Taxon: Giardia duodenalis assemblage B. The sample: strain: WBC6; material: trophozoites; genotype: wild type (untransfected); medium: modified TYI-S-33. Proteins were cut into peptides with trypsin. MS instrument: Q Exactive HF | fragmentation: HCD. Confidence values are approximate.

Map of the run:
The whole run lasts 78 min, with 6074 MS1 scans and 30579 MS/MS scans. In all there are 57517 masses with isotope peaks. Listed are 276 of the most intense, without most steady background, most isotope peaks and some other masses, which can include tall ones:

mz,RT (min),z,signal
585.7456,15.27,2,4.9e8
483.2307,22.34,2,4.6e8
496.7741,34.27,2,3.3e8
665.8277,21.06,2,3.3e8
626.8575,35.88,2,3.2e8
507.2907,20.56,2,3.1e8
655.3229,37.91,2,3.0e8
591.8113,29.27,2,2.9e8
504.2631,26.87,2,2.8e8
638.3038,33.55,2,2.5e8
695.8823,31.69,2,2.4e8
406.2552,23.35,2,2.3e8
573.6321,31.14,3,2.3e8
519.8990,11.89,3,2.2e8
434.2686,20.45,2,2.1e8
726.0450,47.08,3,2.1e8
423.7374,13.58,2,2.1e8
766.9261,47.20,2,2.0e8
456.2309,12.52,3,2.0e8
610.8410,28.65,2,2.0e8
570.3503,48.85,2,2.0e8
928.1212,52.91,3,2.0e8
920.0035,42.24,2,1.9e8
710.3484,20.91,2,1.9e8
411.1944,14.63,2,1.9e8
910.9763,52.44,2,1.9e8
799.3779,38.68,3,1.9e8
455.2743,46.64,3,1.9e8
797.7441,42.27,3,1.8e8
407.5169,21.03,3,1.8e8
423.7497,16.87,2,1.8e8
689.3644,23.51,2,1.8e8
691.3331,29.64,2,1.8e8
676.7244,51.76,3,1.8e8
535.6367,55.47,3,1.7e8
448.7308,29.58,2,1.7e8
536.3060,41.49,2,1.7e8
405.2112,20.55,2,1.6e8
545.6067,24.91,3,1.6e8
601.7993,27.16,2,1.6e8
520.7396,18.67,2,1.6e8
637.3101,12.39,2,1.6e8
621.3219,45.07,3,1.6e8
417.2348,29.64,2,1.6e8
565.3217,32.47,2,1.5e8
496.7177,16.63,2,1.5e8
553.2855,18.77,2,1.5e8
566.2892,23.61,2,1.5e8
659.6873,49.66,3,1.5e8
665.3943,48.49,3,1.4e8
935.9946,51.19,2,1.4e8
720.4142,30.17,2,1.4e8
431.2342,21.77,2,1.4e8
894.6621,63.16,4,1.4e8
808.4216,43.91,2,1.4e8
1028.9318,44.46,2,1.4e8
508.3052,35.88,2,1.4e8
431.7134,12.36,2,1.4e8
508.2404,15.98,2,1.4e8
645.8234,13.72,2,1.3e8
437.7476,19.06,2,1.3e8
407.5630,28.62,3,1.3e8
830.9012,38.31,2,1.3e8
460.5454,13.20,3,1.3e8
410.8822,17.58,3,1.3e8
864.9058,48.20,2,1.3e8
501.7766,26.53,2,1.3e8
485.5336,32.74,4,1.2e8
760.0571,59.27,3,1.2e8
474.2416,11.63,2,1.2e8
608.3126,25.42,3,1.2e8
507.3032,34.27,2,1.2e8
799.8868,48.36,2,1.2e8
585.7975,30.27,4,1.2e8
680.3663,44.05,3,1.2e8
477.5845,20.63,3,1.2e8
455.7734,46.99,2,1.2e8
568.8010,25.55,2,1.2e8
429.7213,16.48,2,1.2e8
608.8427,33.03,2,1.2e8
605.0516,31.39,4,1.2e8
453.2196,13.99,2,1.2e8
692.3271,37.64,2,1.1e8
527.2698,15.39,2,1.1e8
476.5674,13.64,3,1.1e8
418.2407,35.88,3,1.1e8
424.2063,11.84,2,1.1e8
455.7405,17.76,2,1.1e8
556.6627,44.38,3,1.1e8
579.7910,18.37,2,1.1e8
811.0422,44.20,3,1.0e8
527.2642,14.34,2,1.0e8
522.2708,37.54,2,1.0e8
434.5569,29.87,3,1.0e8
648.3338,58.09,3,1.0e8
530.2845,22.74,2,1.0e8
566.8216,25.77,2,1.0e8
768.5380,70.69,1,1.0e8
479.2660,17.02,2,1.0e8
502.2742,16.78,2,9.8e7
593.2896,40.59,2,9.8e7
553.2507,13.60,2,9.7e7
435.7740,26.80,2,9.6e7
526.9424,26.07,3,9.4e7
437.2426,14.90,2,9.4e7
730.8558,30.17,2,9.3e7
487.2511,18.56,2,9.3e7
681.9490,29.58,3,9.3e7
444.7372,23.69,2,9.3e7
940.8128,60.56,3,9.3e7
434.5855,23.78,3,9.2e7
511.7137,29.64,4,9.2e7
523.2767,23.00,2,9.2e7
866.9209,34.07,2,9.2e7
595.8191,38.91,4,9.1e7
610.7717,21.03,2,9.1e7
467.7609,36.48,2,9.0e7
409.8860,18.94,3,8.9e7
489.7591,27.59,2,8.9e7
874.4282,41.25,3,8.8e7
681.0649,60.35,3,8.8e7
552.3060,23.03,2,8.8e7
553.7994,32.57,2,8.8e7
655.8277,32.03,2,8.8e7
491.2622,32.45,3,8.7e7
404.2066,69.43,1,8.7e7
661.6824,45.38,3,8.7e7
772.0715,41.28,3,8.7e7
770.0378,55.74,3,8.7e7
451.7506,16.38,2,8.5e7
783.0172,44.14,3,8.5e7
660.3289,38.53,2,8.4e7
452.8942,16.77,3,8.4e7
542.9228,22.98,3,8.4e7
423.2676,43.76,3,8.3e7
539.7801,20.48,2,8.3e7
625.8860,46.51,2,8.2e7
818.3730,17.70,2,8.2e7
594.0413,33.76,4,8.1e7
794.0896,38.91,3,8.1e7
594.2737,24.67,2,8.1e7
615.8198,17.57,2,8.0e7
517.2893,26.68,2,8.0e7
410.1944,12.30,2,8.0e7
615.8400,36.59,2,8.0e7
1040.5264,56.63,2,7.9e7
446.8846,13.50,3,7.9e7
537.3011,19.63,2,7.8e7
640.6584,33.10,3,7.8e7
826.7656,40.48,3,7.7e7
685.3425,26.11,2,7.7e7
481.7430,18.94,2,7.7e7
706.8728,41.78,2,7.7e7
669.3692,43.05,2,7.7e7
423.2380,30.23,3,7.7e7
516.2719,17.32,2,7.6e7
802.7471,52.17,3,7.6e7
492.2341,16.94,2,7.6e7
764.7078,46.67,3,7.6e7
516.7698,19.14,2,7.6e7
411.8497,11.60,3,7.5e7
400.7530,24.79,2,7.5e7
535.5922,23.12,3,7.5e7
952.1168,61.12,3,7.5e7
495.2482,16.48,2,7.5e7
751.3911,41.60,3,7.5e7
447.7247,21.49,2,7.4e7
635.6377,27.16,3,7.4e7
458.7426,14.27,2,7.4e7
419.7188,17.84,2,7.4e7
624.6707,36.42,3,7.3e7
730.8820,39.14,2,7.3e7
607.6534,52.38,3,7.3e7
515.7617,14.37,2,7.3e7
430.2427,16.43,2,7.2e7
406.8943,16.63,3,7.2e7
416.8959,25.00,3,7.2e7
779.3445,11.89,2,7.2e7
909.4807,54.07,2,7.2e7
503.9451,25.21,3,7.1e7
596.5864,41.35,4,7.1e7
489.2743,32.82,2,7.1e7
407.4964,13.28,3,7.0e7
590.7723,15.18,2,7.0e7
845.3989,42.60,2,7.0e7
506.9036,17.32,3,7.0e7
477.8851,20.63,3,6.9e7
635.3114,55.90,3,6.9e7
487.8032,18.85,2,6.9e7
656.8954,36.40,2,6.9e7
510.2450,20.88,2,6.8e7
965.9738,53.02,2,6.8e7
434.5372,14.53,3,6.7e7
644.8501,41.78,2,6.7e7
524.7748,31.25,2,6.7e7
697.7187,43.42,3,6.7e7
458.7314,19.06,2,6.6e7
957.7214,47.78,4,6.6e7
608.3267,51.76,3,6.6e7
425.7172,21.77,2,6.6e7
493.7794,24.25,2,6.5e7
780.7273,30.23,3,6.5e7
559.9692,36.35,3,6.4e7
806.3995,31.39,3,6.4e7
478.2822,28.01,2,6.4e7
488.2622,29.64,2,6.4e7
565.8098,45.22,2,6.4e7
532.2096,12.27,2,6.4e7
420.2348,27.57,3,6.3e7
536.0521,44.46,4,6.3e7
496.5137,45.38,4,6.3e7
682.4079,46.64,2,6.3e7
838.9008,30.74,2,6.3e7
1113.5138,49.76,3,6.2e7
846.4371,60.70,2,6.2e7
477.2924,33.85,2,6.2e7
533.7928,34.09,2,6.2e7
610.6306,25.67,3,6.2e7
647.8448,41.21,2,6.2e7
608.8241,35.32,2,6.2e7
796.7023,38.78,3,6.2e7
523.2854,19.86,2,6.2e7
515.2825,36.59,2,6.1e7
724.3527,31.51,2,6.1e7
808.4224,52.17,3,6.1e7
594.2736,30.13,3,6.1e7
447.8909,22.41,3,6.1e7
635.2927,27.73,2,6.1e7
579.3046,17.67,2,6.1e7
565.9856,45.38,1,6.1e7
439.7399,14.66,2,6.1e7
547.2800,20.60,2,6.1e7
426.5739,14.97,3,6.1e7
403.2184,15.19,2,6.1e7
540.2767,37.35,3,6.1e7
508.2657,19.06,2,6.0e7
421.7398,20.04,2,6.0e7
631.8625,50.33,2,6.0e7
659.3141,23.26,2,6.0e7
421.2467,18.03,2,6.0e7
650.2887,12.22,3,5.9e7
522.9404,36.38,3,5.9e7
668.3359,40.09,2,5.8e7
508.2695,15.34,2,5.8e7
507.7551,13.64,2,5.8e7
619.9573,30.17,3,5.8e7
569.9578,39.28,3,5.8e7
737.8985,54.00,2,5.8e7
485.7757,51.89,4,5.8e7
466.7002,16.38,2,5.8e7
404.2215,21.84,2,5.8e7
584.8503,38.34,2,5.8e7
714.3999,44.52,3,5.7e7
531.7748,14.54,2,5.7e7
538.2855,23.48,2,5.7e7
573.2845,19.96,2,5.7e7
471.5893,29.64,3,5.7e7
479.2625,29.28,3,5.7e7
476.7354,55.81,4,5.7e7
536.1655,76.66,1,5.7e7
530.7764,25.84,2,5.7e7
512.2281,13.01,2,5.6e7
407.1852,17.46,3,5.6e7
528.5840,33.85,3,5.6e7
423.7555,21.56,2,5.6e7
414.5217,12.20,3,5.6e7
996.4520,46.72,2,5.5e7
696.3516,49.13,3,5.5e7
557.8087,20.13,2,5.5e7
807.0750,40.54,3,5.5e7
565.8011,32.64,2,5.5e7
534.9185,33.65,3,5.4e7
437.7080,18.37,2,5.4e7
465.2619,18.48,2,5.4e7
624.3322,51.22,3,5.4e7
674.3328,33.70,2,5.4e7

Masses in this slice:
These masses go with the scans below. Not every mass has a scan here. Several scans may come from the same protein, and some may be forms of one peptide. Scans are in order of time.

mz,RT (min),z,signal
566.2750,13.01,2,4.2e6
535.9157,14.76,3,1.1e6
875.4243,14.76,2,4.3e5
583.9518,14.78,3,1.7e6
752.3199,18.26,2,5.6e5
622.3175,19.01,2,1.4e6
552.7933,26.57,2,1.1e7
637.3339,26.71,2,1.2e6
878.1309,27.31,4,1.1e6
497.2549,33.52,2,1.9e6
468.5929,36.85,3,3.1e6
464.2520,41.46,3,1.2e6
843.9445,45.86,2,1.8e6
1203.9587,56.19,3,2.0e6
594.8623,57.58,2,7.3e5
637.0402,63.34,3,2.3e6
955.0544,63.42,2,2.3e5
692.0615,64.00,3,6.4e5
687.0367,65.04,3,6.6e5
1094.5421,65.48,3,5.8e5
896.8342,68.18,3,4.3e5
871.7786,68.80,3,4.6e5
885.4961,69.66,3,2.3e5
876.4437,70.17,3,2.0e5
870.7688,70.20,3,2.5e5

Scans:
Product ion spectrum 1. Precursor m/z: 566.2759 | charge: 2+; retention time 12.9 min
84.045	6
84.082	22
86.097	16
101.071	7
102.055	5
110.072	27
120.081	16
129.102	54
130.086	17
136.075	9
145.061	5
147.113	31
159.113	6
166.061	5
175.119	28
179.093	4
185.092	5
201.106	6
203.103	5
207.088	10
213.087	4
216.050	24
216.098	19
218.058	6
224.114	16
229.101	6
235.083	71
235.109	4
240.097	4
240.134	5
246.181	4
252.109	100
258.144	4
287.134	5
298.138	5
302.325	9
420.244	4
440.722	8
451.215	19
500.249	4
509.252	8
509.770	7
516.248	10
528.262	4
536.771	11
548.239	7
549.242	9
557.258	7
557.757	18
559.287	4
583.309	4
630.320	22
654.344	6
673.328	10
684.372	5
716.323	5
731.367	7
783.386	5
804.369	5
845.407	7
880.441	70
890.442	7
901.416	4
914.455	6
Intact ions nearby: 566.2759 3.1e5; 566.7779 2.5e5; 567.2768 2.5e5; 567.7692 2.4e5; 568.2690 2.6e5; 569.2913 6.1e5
Peak identities: 147.113 y1, 246.181 y2, 420.244 y4, 583.309 y5, 654.344 y6, 783.386 y7, 880.441 y8, 440.722 y8++, 509.252 y9++, 252.109 b2, 549.242 b5, 129.102 y1-H2O, 130.086 y1-NH3, 500.249 y9-H2O++, 235.083 b2-NH3, 224.114 a2, 557.757 prec-NH3++, 235.109 int(AY), 298.138 int(PEA), 548.239 int(PEAYS), 84.045 imm. E-H2O, 84.082 imm. K-NH3, 102.055 imm. E, 110.072 imm. H, 136.075 imm. Y
What it could be:
  NHPEAYSSVK (confidence 99%)
Likely interfering peptide: SGAANTPTAEGR/2 at m/z 566.27, with 145.061 b2, 175.119 y1, 216.098 b3, 287.134 b4, 630.320 y6, 731.367 y7, 845.407 y8

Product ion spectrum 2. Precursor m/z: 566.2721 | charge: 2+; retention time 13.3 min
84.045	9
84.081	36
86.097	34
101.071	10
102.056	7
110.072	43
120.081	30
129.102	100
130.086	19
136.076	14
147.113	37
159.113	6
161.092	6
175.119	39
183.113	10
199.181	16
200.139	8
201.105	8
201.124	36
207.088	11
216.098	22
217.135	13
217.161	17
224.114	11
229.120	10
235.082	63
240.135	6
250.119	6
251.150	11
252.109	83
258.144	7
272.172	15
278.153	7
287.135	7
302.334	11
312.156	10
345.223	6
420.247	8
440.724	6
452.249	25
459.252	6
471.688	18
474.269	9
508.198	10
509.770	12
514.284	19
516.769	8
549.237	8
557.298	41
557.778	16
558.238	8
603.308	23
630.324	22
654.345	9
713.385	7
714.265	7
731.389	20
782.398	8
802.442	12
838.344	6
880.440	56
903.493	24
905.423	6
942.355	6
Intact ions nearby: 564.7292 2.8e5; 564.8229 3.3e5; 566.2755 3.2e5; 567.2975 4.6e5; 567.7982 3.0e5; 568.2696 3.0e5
Same precursor as scan 1 and at about the same time. The peaks in common include that scan's b2, b5, y1, y4, y6, y8 and y8++.
Peak identities: 147.113 y1, 420.247 y4, 654.345 y6, 880.440 y8, 440.724 y8++, 252.109 b2, 549.237 b5, 129.102 y1-H2O, 130.086 y1-NH3, 235.082 b2-NH3, 224.114 a2, 84.045 imm. E-H2O, 84.081 imm. K-NH3, 102.056 imm. E, 110.072 imm. H, 136.076 imm. Y
What it could be:
  NHPEAYSSVK (confidence 90%)

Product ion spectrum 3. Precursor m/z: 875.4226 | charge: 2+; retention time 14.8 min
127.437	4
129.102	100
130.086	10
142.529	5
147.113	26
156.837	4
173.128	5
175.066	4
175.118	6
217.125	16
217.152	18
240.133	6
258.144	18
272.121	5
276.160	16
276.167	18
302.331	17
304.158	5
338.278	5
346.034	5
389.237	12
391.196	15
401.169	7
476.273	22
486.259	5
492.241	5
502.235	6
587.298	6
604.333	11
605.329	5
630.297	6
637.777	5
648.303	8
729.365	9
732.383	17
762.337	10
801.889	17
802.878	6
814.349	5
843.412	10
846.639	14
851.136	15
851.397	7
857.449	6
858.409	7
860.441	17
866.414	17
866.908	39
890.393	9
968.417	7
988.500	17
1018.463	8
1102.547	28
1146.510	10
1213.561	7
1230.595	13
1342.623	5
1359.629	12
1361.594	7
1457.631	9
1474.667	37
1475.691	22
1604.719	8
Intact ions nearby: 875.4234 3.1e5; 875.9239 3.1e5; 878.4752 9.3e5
Peak identities: 147.113 y1, 276.160 y2, 389.237 y3, 476.273 y4, 604.333 y5, 732.383 y6, 860.441 y7, 988.500 y8, 1102.547 y9, 1230.595 y10, 1359.629 y11, 801.889 y13++, 276.167 b2, 391.196 b3, 648.303 b5, 762.337 b6, 890.393 b7, 1018.463 b8, 1146.510 b9, 637.777 b10++, 1361.594 b11, 1474.667 b12, 129.102 y1-H2O, 130.086 y1-NH3, 258.144 y2-H2O, 587.298 y5-NH3, 843.412 y7-NH3, 1213.561 y10-NH3, 1342.623 y11-NH3, 1457.631 y12-NH3, 502.235 b4-H2O, 630.297 b5-H2O, 866.414 prec-H2O++, 866.908 prec-NH3++
What it could be:
  FKDEQNQQQQSLEK (confidence 99%)
From: Dynein heavy chain (QR46_1220, A0A132NXL8)

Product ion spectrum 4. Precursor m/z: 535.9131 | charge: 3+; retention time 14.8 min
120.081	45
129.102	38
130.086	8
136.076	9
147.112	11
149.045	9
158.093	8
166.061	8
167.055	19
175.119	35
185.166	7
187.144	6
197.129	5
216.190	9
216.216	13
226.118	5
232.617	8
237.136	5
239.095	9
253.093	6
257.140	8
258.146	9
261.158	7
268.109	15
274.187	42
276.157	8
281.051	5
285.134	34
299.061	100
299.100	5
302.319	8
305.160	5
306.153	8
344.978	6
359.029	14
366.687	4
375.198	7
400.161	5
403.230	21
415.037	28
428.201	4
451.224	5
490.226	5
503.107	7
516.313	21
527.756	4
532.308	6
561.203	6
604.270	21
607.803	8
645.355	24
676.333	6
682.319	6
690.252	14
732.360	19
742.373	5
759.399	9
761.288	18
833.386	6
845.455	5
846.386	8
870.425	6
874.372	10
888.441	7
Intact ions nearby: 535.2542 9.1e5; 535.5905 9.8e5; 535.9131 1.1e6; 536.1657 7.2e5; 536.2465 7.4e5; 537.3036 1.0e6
Peak identities: 175.119 y1, 375.198 y3, 490.226 y4, 604.270 y5, 732.360 y6, 366.687 y6++, 845.455 y7, 561.203 b4, 690.252 b5, 761.288 b6, 874.372 b7, 158.093 y1-NH3
What it could be:
  RDEC[Carbamidomethyl]EAIKNDAER (confidence 99%)
From: Dynein heavy chain (QR46_1220, A0A132NXL8)

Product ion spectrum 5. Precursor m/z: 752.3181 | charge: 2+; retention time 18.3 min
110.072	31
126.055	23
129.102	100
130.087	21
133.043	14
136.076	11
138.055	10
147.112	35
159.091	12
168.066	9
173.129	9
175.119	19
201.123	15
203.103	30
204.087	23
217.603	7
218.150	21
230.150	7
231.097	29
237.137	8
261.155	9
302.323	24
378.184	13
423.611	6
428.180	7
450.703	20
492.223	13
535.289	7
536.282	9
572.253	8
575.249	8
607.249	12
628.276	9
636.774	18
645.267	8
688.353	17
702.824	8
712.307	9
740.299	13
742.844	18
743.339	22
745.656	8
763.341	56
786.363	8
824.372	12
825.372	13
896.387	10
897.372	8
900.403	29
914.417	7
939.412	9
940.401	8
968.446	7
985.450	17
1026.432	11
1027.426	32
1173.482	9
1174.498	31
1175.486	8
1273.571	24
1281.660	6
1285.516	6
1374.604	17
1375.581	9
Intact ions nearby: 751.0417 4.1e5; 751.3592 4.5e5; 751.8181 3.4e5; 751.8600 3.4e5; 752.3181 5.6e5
Peak identities: 147.112 y1, 218.150 y2, 378.184 y3, 492.223 y4, 607.249 y5, 763.341 y7, 900.403 y8, 450.703 y8++, 572.253 y10++, 636.774 y11++, 231.097 b2, 740.299 b6, 896.387 b8, 129.102 y1-H2O, 130.087 y1-NH3, 201.123 y2-NH3, 203.103 a2, 712.307 a6, 110.072 imm. H, 133.043 imm. C(cam), 159.091 imm. W
What it could be:
  TEEGWHGVDNC[Carbamidomethyl]AK picked at isotope +1 (confidence 99%)

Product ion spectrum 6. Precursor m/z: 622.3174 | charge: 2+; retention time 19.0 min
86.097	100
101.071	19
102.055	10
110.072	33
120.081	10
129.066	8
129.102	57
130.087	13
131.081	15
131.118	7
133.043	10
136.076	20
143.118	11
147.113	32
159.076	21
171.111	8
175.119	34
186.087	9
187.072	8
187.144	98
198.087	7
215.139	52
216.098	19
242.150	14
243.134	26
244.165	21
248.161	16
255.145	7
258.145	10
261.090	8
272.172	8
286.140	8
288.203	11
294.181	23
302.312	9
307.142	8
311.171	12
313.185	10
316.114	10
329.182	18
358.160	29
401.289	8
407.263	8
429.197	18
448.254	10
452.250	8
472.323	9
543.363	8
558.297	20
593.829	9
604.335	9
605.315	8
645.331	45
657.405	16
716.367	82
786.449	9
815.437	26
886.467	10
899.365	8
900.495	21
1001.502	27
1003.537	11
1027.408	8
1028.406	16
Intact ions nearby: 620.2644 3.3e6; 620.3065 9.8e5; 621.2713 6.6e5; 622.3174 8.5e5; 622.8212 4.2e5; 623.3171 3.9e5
Peak identities: 175.119 y1, 272.172 y2, 558.297 y6, 645.331 y7, 716.367 y8, 815.437 y9, 886.467 y10, 1001.502 y11, 243.134 b2, 358.160 b3, 429.197 b4, 255.145 y2-NH3, 215.139 a2, 198.087 int(ASG-H2O), 216.098 int(ASG), 242.150 int(AVA), 258.145 int(VAS), 286.140 int(DAV), 316.114 int(EDA), 329.182 int(AVAS), 86.097 imm. L/I, 102.055 imm. E
What it could be:
  LEDAVASGAASPR (confidence 99%)

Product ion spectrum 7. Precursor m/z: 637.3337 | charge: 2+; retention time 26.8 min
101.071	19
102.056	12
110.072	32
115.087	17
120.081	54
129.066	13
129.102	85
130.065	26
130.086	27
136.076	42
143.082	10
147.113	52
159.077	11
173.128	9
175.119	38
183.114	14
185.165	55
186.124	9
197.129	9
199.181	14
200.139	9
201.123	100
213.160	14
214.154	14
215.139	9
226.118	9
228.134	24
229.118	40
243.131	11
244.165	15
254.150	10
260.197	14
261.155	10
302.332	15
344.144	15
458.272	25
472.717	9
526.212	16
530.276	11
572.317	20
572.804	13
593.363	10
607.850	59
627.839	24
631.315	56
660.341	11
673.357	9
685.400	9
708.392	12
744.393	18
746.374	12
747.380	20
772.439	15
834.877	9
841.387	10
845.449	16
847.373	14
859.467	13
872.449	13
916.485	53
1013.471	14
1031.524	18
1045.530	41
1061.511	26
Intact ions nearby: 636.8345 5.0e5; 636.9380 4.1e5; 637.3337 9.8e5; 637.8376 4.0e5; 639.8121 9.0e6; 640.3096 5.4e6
Peak identities: 147.113 y1, 260.197 y2, 593.363 y5, 708.392 y6, 845.449 y7, 916.485 y8, 1045.530 y9, 572.804 y10++, 129.066 b2, 228.134 b3, 1013.471 b10, 129.102 y1-H2O, 130.086 y1-NH3, 101.071 a2, 200.139 a3, 102.056 imm. E, 110.072 imm. H, 136.076 imm. Y
What it could be:
  GAVEAHDLGYLK picked at isotope +1 (confidence 90%)

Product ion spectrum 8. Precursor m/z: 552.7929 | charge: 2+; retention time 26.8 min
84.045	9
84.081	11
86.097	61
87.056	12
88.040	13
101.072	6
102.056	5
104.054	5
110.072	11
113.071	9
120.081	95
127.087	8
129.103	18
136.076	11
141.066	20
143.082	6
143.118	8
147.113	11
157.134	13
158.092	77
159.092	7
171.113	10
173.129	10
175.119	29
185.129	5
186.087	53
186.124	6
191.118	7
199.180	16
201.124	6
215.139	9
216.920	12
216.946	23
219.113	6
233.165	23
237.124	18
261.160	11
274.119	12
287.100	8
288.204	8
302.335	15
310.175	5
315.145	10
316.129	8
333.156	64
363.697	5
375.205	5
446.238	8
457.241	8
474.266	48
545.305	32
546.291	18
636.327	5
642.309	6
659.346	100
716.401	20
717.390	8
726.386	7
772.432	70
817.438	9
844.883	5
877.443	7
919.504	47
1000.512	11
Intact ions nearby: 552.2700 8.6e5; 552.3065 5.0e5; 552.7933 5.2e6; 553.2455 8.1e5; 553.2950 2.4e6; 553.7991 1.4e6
Peak identities: 175.119 y1, 474.266 y4, 545.305 y5, 659.346 y6, 772.432 y7, 919.504 y8, 186.087 b2, 333.156 b3, 446.238 b4, 457.241 y4-NH3, 315.145 b3-H2O, 316.129 b3-NH3, 87.056 a1, 158.092 a2, 191.118 int(AF-CO), 219.113 int(AF), 233.165 int(FL-CO), 261.160 int(FL), 375.205 int(FLN), 86.097 imm. L/I, 120.081 imm. F
What it could be:
  NAFLNAPTTR (confidence 99%)

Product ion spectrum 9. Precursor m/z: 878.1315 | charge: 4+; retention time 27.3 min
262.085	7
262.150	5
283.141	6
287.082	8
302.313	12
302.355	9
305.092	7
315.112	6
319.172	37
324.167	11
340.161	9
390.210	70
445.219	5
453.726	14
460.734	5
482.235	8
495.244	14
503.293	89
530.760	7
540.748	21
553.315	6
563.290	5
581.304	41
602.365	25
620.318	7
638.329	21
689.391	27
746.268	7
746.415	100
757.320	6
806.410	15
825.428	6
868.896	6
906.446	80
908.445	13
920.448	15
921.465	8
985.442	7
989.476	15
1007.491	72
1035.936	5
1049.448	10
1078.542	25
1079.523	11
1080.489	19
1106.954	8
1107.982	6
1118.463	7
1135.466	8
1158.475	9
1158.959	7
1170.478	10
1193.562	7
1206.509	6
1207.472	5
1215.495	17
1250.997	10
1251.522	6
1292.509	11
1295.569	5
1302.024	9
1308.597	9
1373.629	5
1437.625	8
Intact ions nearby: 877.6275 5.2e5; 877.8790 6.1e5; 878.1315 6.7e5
Peak identities: 262.150 y2, 319.172 y3, 390.210 y4, 503.293 y5, 602.365 y6, 689.391 y7, 746.415 y8, 906.446 y9, 453.726 y9++, 1007.491 y10, 1078.542 y11, 1295.569 y13, 1035.936 y19++, 324.167 b3, 482.235 b5, 581.304 b6, 638.329 b7, 806.410 b9, 920.448 b10, 460.734 b10++, 1080.489 b11, 540.748 b11++, 1193.562 b12, 1308.597 b13, 1437.625 b14, 1049.448 b19++, 1106.954 b20++, 1135.466 b21++, 757.320 b21+++, 1215.495 b22++, 1250.997 b23++, 445.219 y9-NH3++, 989.476 y10-H2O, 495.244 y10-H2O++, 530.760 y11-H2O++, 563.290 b6-H2O, 620.318 b7-H2O, 1292.509 b24-H2O++, 262.085 int(TC[Carbamidomethyl]), 283.141 int(PAN), 287.082 int(C[Carbamidomethyl]GS-H2O), 305.092 int(C[Carbamidomethyl]GS), 340.161 int(GPAN)
What it could be:
  VHSTGVGPANC[Carbamidomethyl]IDEC[Carbamidomethyl]KENEDGC[Carbamidomethyl]ATC[Carbamidomethyl]GSVIAGSR picked at isotope +2 (confidence 99%)

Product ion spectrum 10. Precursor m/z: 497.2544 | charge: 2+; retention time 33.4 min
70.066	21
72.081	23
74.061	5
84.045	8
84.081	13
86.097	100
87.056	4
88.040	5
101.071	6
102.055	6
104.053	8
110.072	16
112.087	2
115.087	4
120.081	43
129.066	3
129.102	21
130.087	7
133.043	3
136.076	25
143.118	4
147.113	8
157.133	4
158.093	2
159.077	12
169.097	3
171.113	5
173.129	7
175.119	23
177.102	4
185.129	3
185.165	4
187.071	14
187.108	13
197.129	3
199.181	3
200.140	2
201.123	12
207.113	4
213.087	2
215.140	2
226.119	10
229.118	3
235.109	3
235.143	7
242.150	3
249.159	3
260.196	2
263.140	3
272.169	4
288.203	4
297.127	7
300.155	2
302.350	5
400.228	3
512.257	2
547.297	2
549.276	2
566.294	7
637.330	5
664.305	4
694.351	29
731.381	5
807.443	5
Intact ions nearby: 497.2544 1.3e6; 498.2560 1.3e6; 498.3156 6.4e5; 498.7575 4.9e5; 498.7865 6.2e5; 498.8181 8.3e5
Peak identities: 175.119 y1, 566.294 y4, 637.330 y5, 694.351 y6, 807.443 y7, 187.071 b2, 300.155 b3, 158.093 y1-NH3, 88.040 a1, 159.077 a2, 101.071 int(GA-CO), 129.066 int(GA), 143.118 int(LG-CO), 157.133 int(AL-CO), 171.113 int(LG), 185.129 int(AL), 201.123 int(LD-CO), 207.113 int(AY-CO), 229.118 int(LD), 235.109 int(AY), 242.150 int(ALG), 86.097 imm. L/I, 112.087 imm. R-NH3, 136.076 imm. Y
What it could be:
  DALGAYLDR (confidence 99%)

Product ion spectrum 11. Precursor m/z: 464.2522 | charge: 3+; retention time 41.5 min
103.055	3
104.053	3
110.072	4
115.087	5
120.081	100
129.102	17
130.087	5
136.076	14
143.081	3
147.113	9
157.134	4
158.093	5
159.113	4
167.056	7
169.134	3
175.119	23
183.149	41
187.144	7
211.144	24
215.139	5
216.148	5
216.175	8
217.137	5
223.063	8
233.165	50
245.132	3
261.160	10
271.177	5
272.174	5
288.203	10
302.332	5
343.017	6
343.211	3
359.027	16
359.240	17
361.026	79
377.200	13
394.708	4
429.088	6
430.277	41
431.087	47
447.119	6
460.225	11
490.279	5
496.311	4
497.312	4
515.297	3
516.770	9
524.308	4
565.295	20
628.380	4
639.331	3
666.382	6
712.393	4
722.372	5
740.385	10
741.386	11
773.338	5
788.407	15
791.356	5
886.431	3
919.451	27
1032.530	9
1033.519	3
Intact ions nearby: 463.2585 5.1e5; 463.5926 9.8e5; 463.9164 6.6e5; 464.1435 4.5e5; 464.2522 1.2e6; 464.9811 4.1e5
Peak identities: 147.113 y1, 515.297 y4, 628.380 y5, 788.407 y6, 394.708 y6++, 919.451 y7, 460.225 y7++, 1032.530 y8, 516.770 y8++, 565.295 y9++, 377.200 y9+++, 261.160 b2, 129.102 y1-H2O, 130.087 y1-NH3, 233.165 a2, 104.053 imm. M, 120.081 imm. F
What it could be:
  FLPLMC[Carbamidomethyl]IRPDK picked at isotope +1 (confidence 99%)
From: Dynein heavy chain (QR46_1220, A0A132NXL8)

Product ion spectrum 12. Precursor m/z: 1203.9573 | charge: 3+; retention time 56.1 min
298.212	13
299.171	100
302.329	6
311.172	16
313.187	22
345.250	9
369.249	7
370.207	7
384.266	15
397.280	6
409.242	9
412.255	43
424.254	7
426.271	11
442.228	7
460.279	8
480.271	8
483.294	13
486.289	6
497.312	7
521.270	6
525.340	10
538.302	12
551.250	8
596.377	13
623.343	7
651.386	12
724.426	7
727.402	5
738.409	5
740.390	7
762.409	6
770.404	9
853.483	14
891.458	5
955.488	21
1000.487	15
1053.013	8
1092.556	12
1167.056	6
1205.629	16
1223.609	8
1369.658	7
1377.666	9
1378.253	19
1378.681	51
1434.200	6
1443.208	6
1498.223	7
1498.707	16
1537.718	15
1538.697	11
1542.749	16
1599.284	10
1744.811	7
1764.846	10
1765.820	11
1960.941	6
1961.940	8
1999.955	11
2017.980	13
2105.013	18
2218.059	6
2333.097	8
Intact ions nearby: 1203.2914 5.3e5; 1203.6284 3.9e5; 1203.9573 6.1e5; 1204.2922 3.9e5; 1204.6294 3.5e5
Peak identities: 345.250 y3, 460.279 y4, 623.343 y5, 770.404 y6, 955.488 y8, 1092.556 y9, 1205.629 y10, 1377.666 y12, 1537.718 y13, 1764.846 y15, 1960.941 y17, 2017.980 y18, 2105.013 y19, 1053.013 y19++, 2218.059 y20, 2333.097 y21, 1167.056 y21++, 1223.609 y22++, 1378.681 y25++, 1443.208 y26++, 1542.749 y28++, 1599.284 y29++, 299.171 b3, 412.255 b4, 525.340 b5, 596.377 b6, 724.426 b7, 853.483 b8, 1999.955 y18-H2O, 1000.487 y18-H2O++, 1369.658 y25-H2O++, 1434.200 y26-H2O++, 1498.223 y27-H2O++, 1498.707 y27-NH3++, 298.212 int(AIL), 311.172 int(PNV), 313.187 int(QAI), 369.249 int(AILA), 424.254 int(PNVL), 426.271 int(QAIL), 442.228 int(LAQE), 1961.940 y17 M+1
What it could be:
  VQAILAQEPNVLN[Deamidated]ISGPVNIC[Carbamidomethyl]GDLHGQFYDVVK picked at isotope +1 (confidence 85%)

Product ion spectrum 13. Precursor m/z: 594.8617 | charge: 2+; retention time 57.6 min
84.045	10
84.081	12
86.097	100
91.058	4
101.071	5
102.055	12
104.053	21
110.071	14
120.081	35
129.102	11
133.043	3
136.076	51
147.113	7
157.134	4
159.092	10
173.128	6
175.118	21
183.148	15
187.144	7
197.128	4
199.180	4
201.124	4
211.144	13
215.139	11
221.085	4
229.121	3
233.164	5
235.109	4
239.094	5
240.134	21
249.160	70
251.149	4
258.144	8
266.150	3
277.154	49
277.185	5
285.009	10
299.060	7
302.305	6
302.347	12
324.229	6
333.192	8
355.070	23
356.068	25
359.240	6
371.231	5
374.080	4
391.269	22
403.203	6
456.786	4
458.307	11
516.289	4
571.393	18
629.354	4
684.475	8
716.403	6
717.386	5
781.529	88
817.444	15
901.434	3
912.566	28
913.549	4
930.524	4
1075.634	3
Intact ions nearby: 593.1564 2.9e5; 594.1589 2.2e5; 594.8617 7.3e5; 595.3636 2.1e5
Peak identities: 175.118 y1, 359.240 y3, 458.307 y4, 571.393 y5, 684.475 y6, 781.529 y7, 391.269 y7++, 912.566 y8, 456.786 y8++, 1075.634 y9, 277.154 b2, 249.160 a2, 183.148 int(PL-CO), 211.144 int(PL), 324.229 int(PLL), 86.097 imm. L/I, 104.053 imm. M, 136.076 imm. Y
What it could be:
  LYMPLLVALR (confidence 99%)
From: Dynein heavy chain (QR46_1220, A0A132NXL8)

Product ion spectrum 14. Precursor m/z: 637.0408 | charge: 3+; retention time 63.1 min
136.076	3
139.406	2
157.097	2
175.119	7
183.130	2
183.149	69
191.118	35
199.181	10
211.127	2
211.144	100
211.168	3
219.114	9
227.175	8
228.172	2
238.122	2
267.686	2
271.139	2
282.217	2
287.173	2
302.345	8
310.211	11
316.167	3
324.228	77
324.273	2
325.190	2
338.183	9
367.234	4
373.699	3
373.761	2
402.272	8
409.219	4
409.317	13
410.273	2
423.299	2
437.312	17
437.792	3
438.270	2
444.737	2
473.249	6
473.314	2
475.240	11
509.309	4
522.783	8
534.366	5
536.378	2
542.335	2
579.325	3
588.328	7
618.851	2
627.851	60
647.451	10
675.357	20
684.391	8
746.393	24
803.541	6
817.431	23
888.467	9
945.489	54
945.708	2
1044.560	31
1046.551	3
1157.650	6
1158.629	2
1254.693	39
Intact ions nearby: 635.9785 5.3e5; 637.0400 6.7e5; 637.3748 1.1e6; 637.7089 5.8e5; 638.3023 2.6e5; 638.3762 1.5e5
Peak identities: 175.119 y1, 338.183 y2, 475.240 y3, 238.122 y3++, 588.328 y4, 675.357 y5, 746.393 y6, 373.699 y6++, 817.431 y7, 409.219 y7++, 888.467 y8, 444.737 y8++, 945.489 y9, 473.249 y9++, 1044.560 y10, 522.783 y10++, 1157.650 y11, 579.325 y11++, 1254.693 y12, 627.851 y12++, 684.391 y13++, 219.114 b2, 316.167 b3, 542.335 b5, 618.851 y12-H2O++, 191.118 a2, 157.097 int(VG), 183.149 int(PL-CO), 199.181 int(LL-CO), 211.144 int(PL), 227.175 int(LL), 271.139 int(GAAA), 310.211 int(PLV), 324.228 int(PLL), 367.234 int(PLVG), 423.299 int(IPLV), 437.312 int(PLLI), 438.270 int(PLVGA), 509.309 int(PLVGAA), 534.366 int(PLLIP), 647.451 int(PLLIPL), 136.076 imm. Y
What it could be:
  AFPLLIPLVGAAASLHYR (confidence 99%)

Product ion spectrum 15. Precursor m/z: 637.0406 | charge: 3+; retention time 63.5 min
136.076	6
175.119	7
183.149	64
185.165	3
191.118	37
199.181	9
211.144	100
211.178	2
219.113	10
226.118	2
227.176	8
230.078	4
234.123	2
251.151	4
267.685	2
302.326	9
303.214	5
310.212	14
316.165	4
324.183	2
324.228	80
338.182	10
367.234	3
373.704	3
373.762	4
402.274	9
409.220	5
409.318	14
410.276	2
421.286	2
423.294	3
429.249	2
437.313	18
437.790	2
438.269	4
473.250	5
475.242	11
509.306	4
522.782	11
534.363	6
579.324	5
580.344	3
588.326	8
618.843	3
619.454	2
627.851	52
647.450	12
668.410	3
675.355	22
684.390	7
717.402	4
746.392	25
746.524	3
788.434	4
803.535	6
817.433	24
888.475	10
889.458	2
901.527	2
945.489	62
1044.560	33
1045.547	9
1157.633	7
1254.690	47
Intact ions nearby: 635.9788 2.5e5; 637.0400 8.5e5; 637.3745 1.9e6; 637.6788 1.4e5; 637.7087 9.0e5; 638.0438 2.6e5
Same precursor as scan 14 and at about the same time. Shared peaks include scan 14's y9++, y10, y10++, y11, y11++, y12, y12++ and y13++.
Peak identities: 175.119 y1, 338.182 y2, 475.242 y3, 588.326 y4, 675.355 y5, 746.392 y6, 373.704 y6++, 817.433 y7, 409.220 y7++, 888.475 y8, 945.489 y9, 473.250 y9++, 1044.560 y10, 522.782 y10++, 1157.633 y11, 579.324 y11++, 1254.690 y12, 627.851 y12++, 684.390 y13++, 219.113 b2, 316.165 b3, 429.249 b4, 618.843 y12-H2O++, 191.118 a2, 183.149 int(PL-CO), 199.181 int(LL-CO), 211.144 int(PL), 227.176 int(LL), 251.151 int(LH), 310.212 int(PLV), 324.228 int(PLL), 367.234 int(PLVG), 423.294 int(IPLV), 437.313 int(PLLI), 438.269 int(PLVGA), 509.306 int(PLVGAA), 534.363 int(PLLIP), 647.450 int(PLLIPL), 136.076 imm. Y
What it could be:
  AFPLLIPLVGAAASLHYR (confidence 99%)

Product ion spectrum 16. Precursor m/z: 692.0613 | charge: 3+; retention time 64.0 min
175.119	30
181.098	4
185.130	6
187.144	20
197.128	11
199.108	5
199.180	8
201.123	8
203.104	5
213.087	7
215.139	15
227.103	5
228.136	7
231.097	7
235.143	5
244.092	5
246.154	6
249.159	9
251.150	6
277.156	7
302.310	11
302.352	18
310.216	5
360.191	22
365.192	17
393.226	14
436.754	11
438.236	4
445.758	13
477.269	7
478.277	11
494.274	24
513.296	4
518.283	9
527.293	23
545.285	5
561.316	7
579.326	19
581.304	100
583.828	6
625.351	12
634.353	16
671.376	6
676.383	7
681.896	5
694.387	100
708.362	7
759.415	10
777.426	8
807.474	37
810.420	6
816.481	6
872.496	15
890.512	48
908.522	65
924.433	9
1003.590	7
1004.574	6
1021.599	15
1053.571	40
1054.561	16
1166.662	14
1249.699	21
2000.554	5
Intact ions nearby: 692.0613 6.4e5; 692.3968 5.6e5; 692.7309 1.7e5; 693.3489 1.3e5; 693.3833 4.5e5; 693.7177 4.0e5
Peak identities: 175.119 y1, 246.154 y2, 393.226 y3, 494.274 y4, 581.304 y5, 694.387 y6, 807.474 y7, 908.522 y8, 1021.599 y9, 228.136 b2, 365.192 b3, 478.277 b4, 579.326 b5, 676.383 b6, 777.426 b7, 890.512 b8, 445.758 b8++, 1053.571 b9, 527.293 b9++, 1166.662 b10, 583.828 b10++, 634.353 b11++, 1003.590 y9-H2O, 1004.574 y9-NH3, 561.316 b5-H2O, 759.415 b7-H2O, 872.496 b8-H2O, 436.754 b8-H2O++, 518.283 b9-H2O++, 1249.699 b11-H2O, 625.351 b11-H2O++, 681.896 b12-H2O++, 181.098 int(TP-H2O), 187.144 int(IT-CO), 197.128 int(IT-H2O), 199.108 int(TP), 201.123 int(LS), 215.139 int(IT), 249.159 int(LY-CO), 251.150 int(HI), 277.156 int(LY)
What it could be:
  LNHITPTLYLTLLSTFAR (confidence 99%)
From: Dynein heavy chain (QR46_1220, A0A132NXL8)

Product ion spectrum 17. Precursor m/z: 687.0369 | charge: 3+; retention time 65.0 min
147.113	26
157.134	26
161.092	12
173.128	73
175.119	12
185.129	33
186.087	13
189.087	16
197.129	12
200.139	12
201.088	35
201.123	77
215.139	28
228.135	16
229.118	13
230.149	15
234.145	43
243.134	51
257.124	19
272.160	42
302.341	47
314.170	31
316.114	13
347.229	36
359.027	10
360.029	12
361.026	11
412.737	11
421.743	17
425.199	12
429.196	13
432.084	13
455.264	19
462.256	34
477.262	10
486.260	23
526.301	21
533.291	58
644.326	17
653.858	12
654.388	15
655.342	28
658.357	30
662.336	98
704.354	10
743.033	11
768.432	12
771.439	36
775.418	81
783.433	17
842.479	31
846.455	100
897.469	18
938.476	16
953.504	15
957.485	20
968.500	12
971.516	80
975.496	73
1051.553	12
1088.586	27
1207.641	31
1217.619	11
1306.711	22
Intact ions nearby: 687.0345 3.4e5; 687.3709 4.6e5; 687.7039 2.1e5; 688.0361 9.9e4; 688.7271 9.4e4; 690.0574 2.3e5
Peak identities: 147.113 y1, 234.145 y2, 347.229 y3, 462.256 y4, 533.291 y5, 662.336 y6, 775.418 y7, 846.455 y8, 975.496 y9, 1088.586 y10, 1217.619 y11, 189.087 b2, 658.357 b6, 771.439 b7, 842.479 b8, 421.743 b8++, 971.516 b9, 486.260 b9++, 644.326 y6-H2O, 957.485 y9-H2O, 412.737 b8-H2O++, 953.504 b9-H2O, 477.262 b9-H2O++, 161.092 a2, 157.134 int(LA-CO), 173.128 int(LS-CO), 185.129 int(LA), 201.088 int(AE), 201.123 int(LS), 215.139 int(EL-CO), 229.118 int(DL), 230.149 int(TK), 243.134 int(EL), 314.170 int(LAE), 316.114 int(EAD), 429.196 int(LEAD), 455.264 int(PPFL), 526.301 int(PPFLA), 655.342 int(PPFLAE)
What it could be:
  STKPPFLAELEALEADLSK (confidence 99%)

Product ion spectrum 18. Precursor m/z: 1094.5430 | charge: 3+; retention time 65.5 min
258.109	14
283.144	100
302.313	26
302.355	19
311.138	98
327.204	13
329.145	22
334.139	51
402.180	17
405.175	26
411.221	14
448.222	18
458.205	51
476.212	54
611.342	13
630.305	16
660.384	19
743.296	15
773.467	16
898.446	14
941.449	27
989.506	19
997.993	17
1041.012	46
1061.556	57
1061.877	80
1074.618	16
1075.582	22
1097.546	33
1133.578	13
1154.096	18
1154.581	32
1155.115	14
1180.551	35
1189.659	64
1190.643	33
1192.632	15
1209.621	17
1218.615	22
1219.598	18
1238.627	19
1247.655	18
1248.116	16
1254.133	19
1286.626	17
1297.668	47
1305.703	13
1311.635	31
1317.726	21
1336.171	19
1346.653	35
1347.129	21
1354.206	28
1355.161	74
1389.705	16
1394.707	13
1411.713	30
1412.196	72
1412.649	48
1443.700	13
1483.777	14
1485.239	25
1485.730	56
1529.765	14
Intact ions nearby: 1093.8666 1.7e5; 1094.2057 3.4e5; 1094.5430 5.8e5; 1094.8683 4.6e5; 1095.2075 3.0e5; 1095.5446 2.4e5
Peak identities: 1180.551 y9, 1041.012 y17++, 1097.546 y18++, 1154.096 y19++, 1218.615 y20++, 1254.133 y21++, 1311.635 y22++, 1355.161 y23++, 1411.713 y24++, 1485.239 y25++, 311.138 b2, 458.205 b3, 1286.626 b11, 1209.621 y20-H2O++, 1346.653 y23-NH3++, 283.144 a2, 1485.730 y25++ M+1
What it could be:
  FYFLSDAELLSILSQTRDPNC[Carbamidomethyl]VQPYFR picked at isotope +2 (confidence 90%)
From: Dynein heavy chain (QR46_1220, A0A132NXL8)

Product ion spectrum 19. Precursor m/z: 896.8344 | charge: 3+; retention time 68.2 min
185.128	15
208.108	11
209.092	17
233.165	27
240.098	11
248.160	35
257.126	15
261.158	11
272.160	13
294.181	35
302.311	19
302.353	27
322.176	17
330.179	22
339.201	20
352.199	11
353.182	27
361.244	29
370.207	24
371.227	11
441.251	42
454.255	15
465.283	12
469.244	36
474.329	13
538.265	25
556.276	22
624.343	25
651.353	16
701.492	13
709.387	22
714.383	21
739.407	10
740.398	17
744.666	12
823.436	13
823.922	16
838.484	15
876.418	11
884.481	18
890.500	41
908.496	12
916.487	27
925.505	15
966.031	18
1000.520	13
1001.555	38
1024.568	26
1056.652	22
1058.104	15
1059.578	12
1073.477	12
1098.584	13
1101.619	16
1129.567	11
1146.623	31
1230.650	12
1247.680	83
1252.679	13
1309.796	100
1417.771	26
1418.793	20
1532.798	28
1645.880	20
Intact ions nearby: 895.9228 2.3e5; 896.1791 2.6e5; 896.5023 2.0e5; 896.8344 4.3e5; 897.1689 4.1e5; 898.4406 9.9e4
Peak identities: 248.160 y2, 361.244 y3, 474.329 y4, 701.492 y6, 1146.623 y10, 1247.680 y11, 624.343 y11++, 1417.771 y13, 709.387 y13++, 1532.798 y14, 1645.880 y15, 916.487 y17++, 966.031 y18++, 1001.555 y19++, 1058.104 y20++, 1101.619 y21++, 339.201 b3, 1230.650 y11-NH3, 208.108 b2-H2O, 209.092 b2-NH3, 322.176 b3-NH3, 469.244 b4-NH3, 556.276 b5-NH3, 739.407 b7-H2O, 740.398 b7-NH3, 838.484 b8-H2O, 925.505 b9-H2O, 1024.568 b10-H2O, 1252.679 b12-H2O, 1098.584 b21-H2O++, 890.500 prec-H2O+++, 185.128 int(IA), 233.165 int(LF-CO), 261.158 int(LF), 272.160 int(SIA), 371.227 int(SIAV)
What it could be:
  QPLFSIAVSVLDGITSNEDKVILTK picked at isotope +1 (confidence 99%)
From: Dynein heavy chain (QR46_1220, A0A132NXL8)

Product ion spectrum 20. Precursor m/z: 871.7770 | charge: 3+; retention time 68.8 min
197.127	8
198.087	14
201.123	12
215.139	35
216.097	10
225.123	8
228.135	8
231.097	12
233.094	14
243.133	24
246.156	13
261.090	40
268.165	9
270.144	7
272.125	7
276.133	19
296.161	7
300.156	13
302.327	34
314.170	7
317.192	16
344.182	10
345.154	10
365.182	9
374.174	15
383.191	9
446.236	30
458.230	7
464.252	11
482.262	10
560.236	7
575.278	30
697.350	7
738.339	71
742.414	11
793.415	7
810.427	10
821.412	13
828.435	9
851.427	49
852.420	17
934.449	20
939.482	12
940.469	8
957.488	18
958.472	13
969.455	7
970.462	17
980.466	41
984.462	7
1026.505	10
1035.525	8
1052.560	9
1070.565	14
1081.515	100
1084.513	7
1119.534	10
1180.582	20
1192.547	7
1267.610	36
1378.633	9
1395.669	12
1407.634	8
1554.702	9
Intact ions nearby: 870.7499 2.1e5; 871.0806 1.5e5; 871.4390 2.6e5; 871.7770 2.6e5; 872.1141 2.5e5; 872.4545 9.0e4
Peak identities: 246.156 y2, 317.192 y3, 446.236 y4, 575.278 y5, 738.339 y6, 851.427 y7, 980.466 y8, 1081.515 y9, 1180.582 y10, 1267.610 y11, 1395.669 y12, 243.133 b2, 314.170 b3, 828.435 b8, 957.488 b9, 1070.565 b10, 1378.633 y12-NH3, 225.123 b2-H2O, 296.161 b3-H2O, 383.191 b4-H2O, 482.262 b5-H2O, 697.350 b7-H2O, 810.427 b8-H2O, 939.482 b9-H2O, 940.469 b9-NH3, 1052.560 b10-H2O, 215.139 a2, 198.087 int(NT-H2O), 201.123 int(VT), 216.097 int(NT), 231.097 int(TE), 272.125 int(EAA), 276.133 int(FQ), 344.182 int(TLE)
What it could be:
  ELASVNTLELFQSVTELYEEAAR picked at isotope +1 (confidence 65%)
  ELASVNTIELFQSVTELYEEAAR picked at isotope +1 (confidence 30%)
From: Dynein heavy chain (QR46_1220, A0A132NXL8)

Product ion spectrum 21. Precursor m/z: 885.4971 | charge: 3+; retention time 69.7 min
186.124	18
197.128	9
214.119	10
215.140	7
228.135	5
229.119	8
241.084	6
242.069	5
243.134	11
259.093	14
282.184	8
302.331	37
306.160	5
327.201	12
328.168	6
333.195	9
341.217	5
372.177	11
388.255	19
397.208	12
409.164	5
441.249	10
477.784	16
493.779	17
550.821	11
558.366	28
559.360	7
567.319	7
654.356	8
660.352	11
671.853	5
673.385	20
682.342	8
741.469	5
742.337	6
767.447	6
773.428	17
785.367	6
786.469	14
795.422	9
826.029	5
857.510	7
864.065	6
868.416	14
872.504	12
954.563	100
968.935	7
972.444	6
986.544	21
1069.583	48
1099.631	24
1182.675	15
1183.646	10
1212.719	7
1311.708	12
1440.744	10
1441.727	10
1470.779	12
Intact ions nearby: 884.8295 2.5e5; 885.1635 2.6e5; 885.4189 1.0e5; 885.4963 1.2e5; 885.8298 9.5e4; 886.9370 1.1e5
Peak identities: 388.255 y3, 558.366 y5, 673.385 y6, 786.469 y7, 857.510 y8, 954.563 y9, 477.784 y9++, 1069.583 y10, 1182.675 y11, 1311.708 y12, 1440.744 y13, 333.195 b3, 660.352 b6, 773.428 b7, 872.504 b8, 986.544 b9, 493.779 b9++, 1099.631 b10, 1212.719 b11, 1470.779 b13, 186.124 int(GK), 197.128 int(PV), 214.119 int(VN), 215.140 int(LE-CO), 228.135 int(NL), 229.119 int(ID), 241.084 int(EE-H2O), 243.134 int(LE), 259.093 int(EE), 327.201 int(IVN), 328.168 int(PVM), 341.217 int(NLL), 372.177 int(LEE), 397.208 int(IDPA), 441.249 int(PVMI)
What it could be:
  FGKPVMIVNLLEEIDPALDGILQK picked at isotope +2 (confidence 99%)
From: Dynein heavy chain (QR46_1220, A0A132NXL8)

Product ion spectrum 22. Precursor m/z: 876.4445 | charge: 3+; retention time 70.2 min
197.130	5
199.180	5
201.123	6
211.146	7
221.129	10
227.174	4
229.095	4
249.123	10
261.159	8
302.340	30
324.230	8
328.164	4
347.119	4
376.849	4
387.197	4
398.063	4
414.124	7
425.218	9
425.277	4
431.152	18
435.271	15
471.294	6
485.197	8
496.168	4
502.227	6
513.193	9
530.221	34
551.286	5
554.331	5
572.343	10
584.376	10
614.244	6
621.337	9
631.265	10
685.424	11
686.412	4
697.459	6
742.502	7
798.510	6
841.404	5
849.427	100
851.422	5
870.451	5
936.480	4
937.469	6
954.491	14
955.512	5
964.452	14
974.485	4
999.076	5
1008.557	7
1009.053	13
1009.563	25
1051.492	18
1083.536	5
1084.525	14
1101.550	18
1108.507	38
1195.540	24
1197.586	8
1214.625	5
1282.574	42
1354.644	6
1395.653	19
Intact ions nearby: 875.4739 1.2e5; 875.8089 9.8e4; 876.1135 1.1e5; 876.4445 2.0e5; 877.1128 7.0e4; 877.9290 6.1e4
Peak identities: 435.271 y3, 621.337 y5, 849.427 y7, 425.218 y7++, 964.452 y8, 1051.492 y9, 1108.507 y10, 1195.540 y11, 1282.574 y12, 1395.653 y13, 431.152 b4, 530.221 b5, 631.265 b6, 414.124 b4-NH3, 513.193 b5-NH3, 614.244 b6-NH3, 502.227 a5, 199.180 int(LL-CO), 201.123 int(VT), 227.174 int(LL), 229.095 int(NN), 261.159 int(LF), 328.164 int(NNV), 347.119 int(SGSD)
What it could be:
  DSNNVTP[Oxidation]LLFILSSGSDPMADLFR picked at isotope +2 (confidence 90%)
From: Dynein heavy chain (QR46_1220, A0A132NXL8)

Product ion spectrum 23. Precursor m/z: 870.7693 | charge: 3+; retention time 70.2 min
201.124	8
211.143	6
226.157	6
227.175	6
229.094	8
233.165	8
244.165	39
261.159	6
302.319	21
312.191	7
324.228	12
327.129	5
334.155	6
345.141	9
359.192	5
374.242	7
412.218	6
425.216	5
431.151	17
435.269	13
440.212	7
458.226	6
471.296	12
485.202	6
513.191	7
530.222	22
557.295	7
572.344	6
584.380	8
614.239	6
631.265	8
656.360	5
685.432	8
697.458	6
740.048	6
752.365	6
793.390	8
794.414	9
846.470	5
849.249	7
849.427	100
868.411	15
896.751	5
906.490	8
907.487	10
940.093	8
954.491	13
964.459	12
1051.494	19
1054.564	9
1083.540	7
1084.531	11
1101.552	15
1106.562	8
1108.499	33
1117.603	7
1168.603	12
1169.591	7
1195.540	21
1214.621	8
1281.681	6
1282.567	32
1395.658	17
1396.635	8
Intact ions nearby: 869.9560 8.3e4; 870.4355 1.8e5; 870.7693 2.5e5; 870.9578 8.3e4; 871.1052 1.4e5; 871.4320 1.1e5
Peak identities: 435.269 y3, 752.365 y6, 849.427 y7, 425.216 y7++, 964.459 y8, 1051.494 y9, 1108.499 y10, 1195.540 y11, 1282.567 y12, 1395.658 y13, 431.151 b4, 530.222 b5, 631.265 b6, 954.491 b9, 1101.552 b10, 1214.621 b11, 513.191 b5-NH3, 614.239 b6-NH3, 1083.540 b10-H2O, 1084.531 b10-NH3, 201.124 int(VT), 211.143 int(PL), 227.175 int(LL), 229.094 int(NN), 233.165 int(LF-CO), 261.159 int(LF), 312.191 int(TPL), 324.228 int(PLL), 374.242 int(LLF), 412.218 int(NVTP), 471.296 int(PLLF), 584.380 int(PLLFI), 697.458 int(PLLFIL)
What it could be:
  DSNNVTPLLFILSSGSDPMADLFR picked at isotope +1 (confidence 99%)
From: Dynein heavy chain (QR46_1220, A0A132NXL8)

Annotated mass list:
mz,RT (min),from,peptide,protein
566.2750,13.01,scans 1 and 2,NHPEAYSSVK,-
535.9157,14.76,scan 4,RDEC[Carbamidomethyl]EAIKNDAER,Dynein heavy chain (A0A132NXL8)
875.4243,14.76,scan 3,FKDEQNQQQQSLEK,Dynein heavy chain (A0A132NXL8)
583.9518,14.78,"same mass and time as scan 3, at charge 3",FKDEQNQQQQSLEK,Dynein heavy chain (A0A132NXL8)
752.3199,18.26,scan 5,TEEGWHGVDNC[Carbamidomethyl]AK picked at isotope +1,-
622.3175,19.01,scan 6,LEDAVASGAASPR,-
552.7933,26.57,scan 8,NAFLNAPTTR,-
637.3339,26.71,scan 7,GAVEAHDLGYLK picked at isotope +1,-
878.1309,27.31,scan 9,VHSTGVGPANC[Carbamidomethyl]IDEC[Carbamidomethyl]KENEDGC[Carbamidomethyl]ATC[Carbamidomethyl]GSVIAGSR picked at isotope +2,-
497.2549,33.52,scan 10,DALGAYLDR,-
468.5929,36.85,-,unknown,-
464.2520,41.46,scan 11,FLPLMC[Carbamidomethyl]IRPDK picked at isotope +1,Dynein heavy chain (A0A132NXL8)
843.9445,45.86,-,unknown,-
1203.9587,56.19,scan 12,VQAILAQEPNVLN[Deamidated]ISGPVNIC[Carbamidomethyl]GDLHGQFYDVVK picked at isotope +1,-
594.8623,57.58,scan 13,LYMPLLVALR,Dynein heavy chain (A0A132NXL8)
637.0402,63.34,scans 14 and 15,AFPLLIPLVGAAASLHYR,-
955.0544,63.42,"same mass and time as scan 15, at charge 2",AFPLLIPLVGAAASLHYR,-
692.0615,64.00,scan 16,LNHITPTLYLTLLSTFAR,Dynein heavy chain (A0A132NXL8)
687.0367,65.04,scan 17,STKPPFLAELEALEADLSK,-
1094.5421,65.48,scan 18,FYFLSDAELLSILSQTRDPNC[Carbamidomethyl]VQPYFR picked at isotope +2,Dynein heavy chain (A0A132NXL8)
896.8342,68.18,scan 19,QPLFSIAVSVLDGITSNEDKVILTK picked at isotope +1,Dynein heavy chain (A0A132NXL8)
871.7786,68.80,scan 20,ELASVNTLELFQSVTELYEEAAR picked at isotope +1 (I or L uncertain),Dynein heavy chain (A0A132NXL8)
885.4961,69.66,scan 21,FGKPVMIVNLLEEIDPALDGILQK picked at isotope +2,Dynein heavy chain (A0A132NXL8)
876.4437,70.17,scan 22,DSNNVTP[Oxidation]LLFILSSGSDPMADLFR picked at isotope +2,Dynein heavy chain (A0A132NXL8)
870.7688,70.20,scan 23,DSNNVTPLLFILSSGSDPMADLFR picked at isotope +1,Dynein heavy chain (A0A132NXL8)

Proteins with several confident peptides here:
- Scans 3, 4, 11, 13, 16, 18, 19, 20, 21, 22 and 23: 10 peptides of Dynein heavy chain (QR46_1220, A0A132NXL8). These scans cover residues 107-129, 682-706, 1123-1136, 1280-1289, 1573-1599, 3275-3292, 3375-3387, 3752-3775, 4108-4118 and 4149-4172 of its 4796 residues.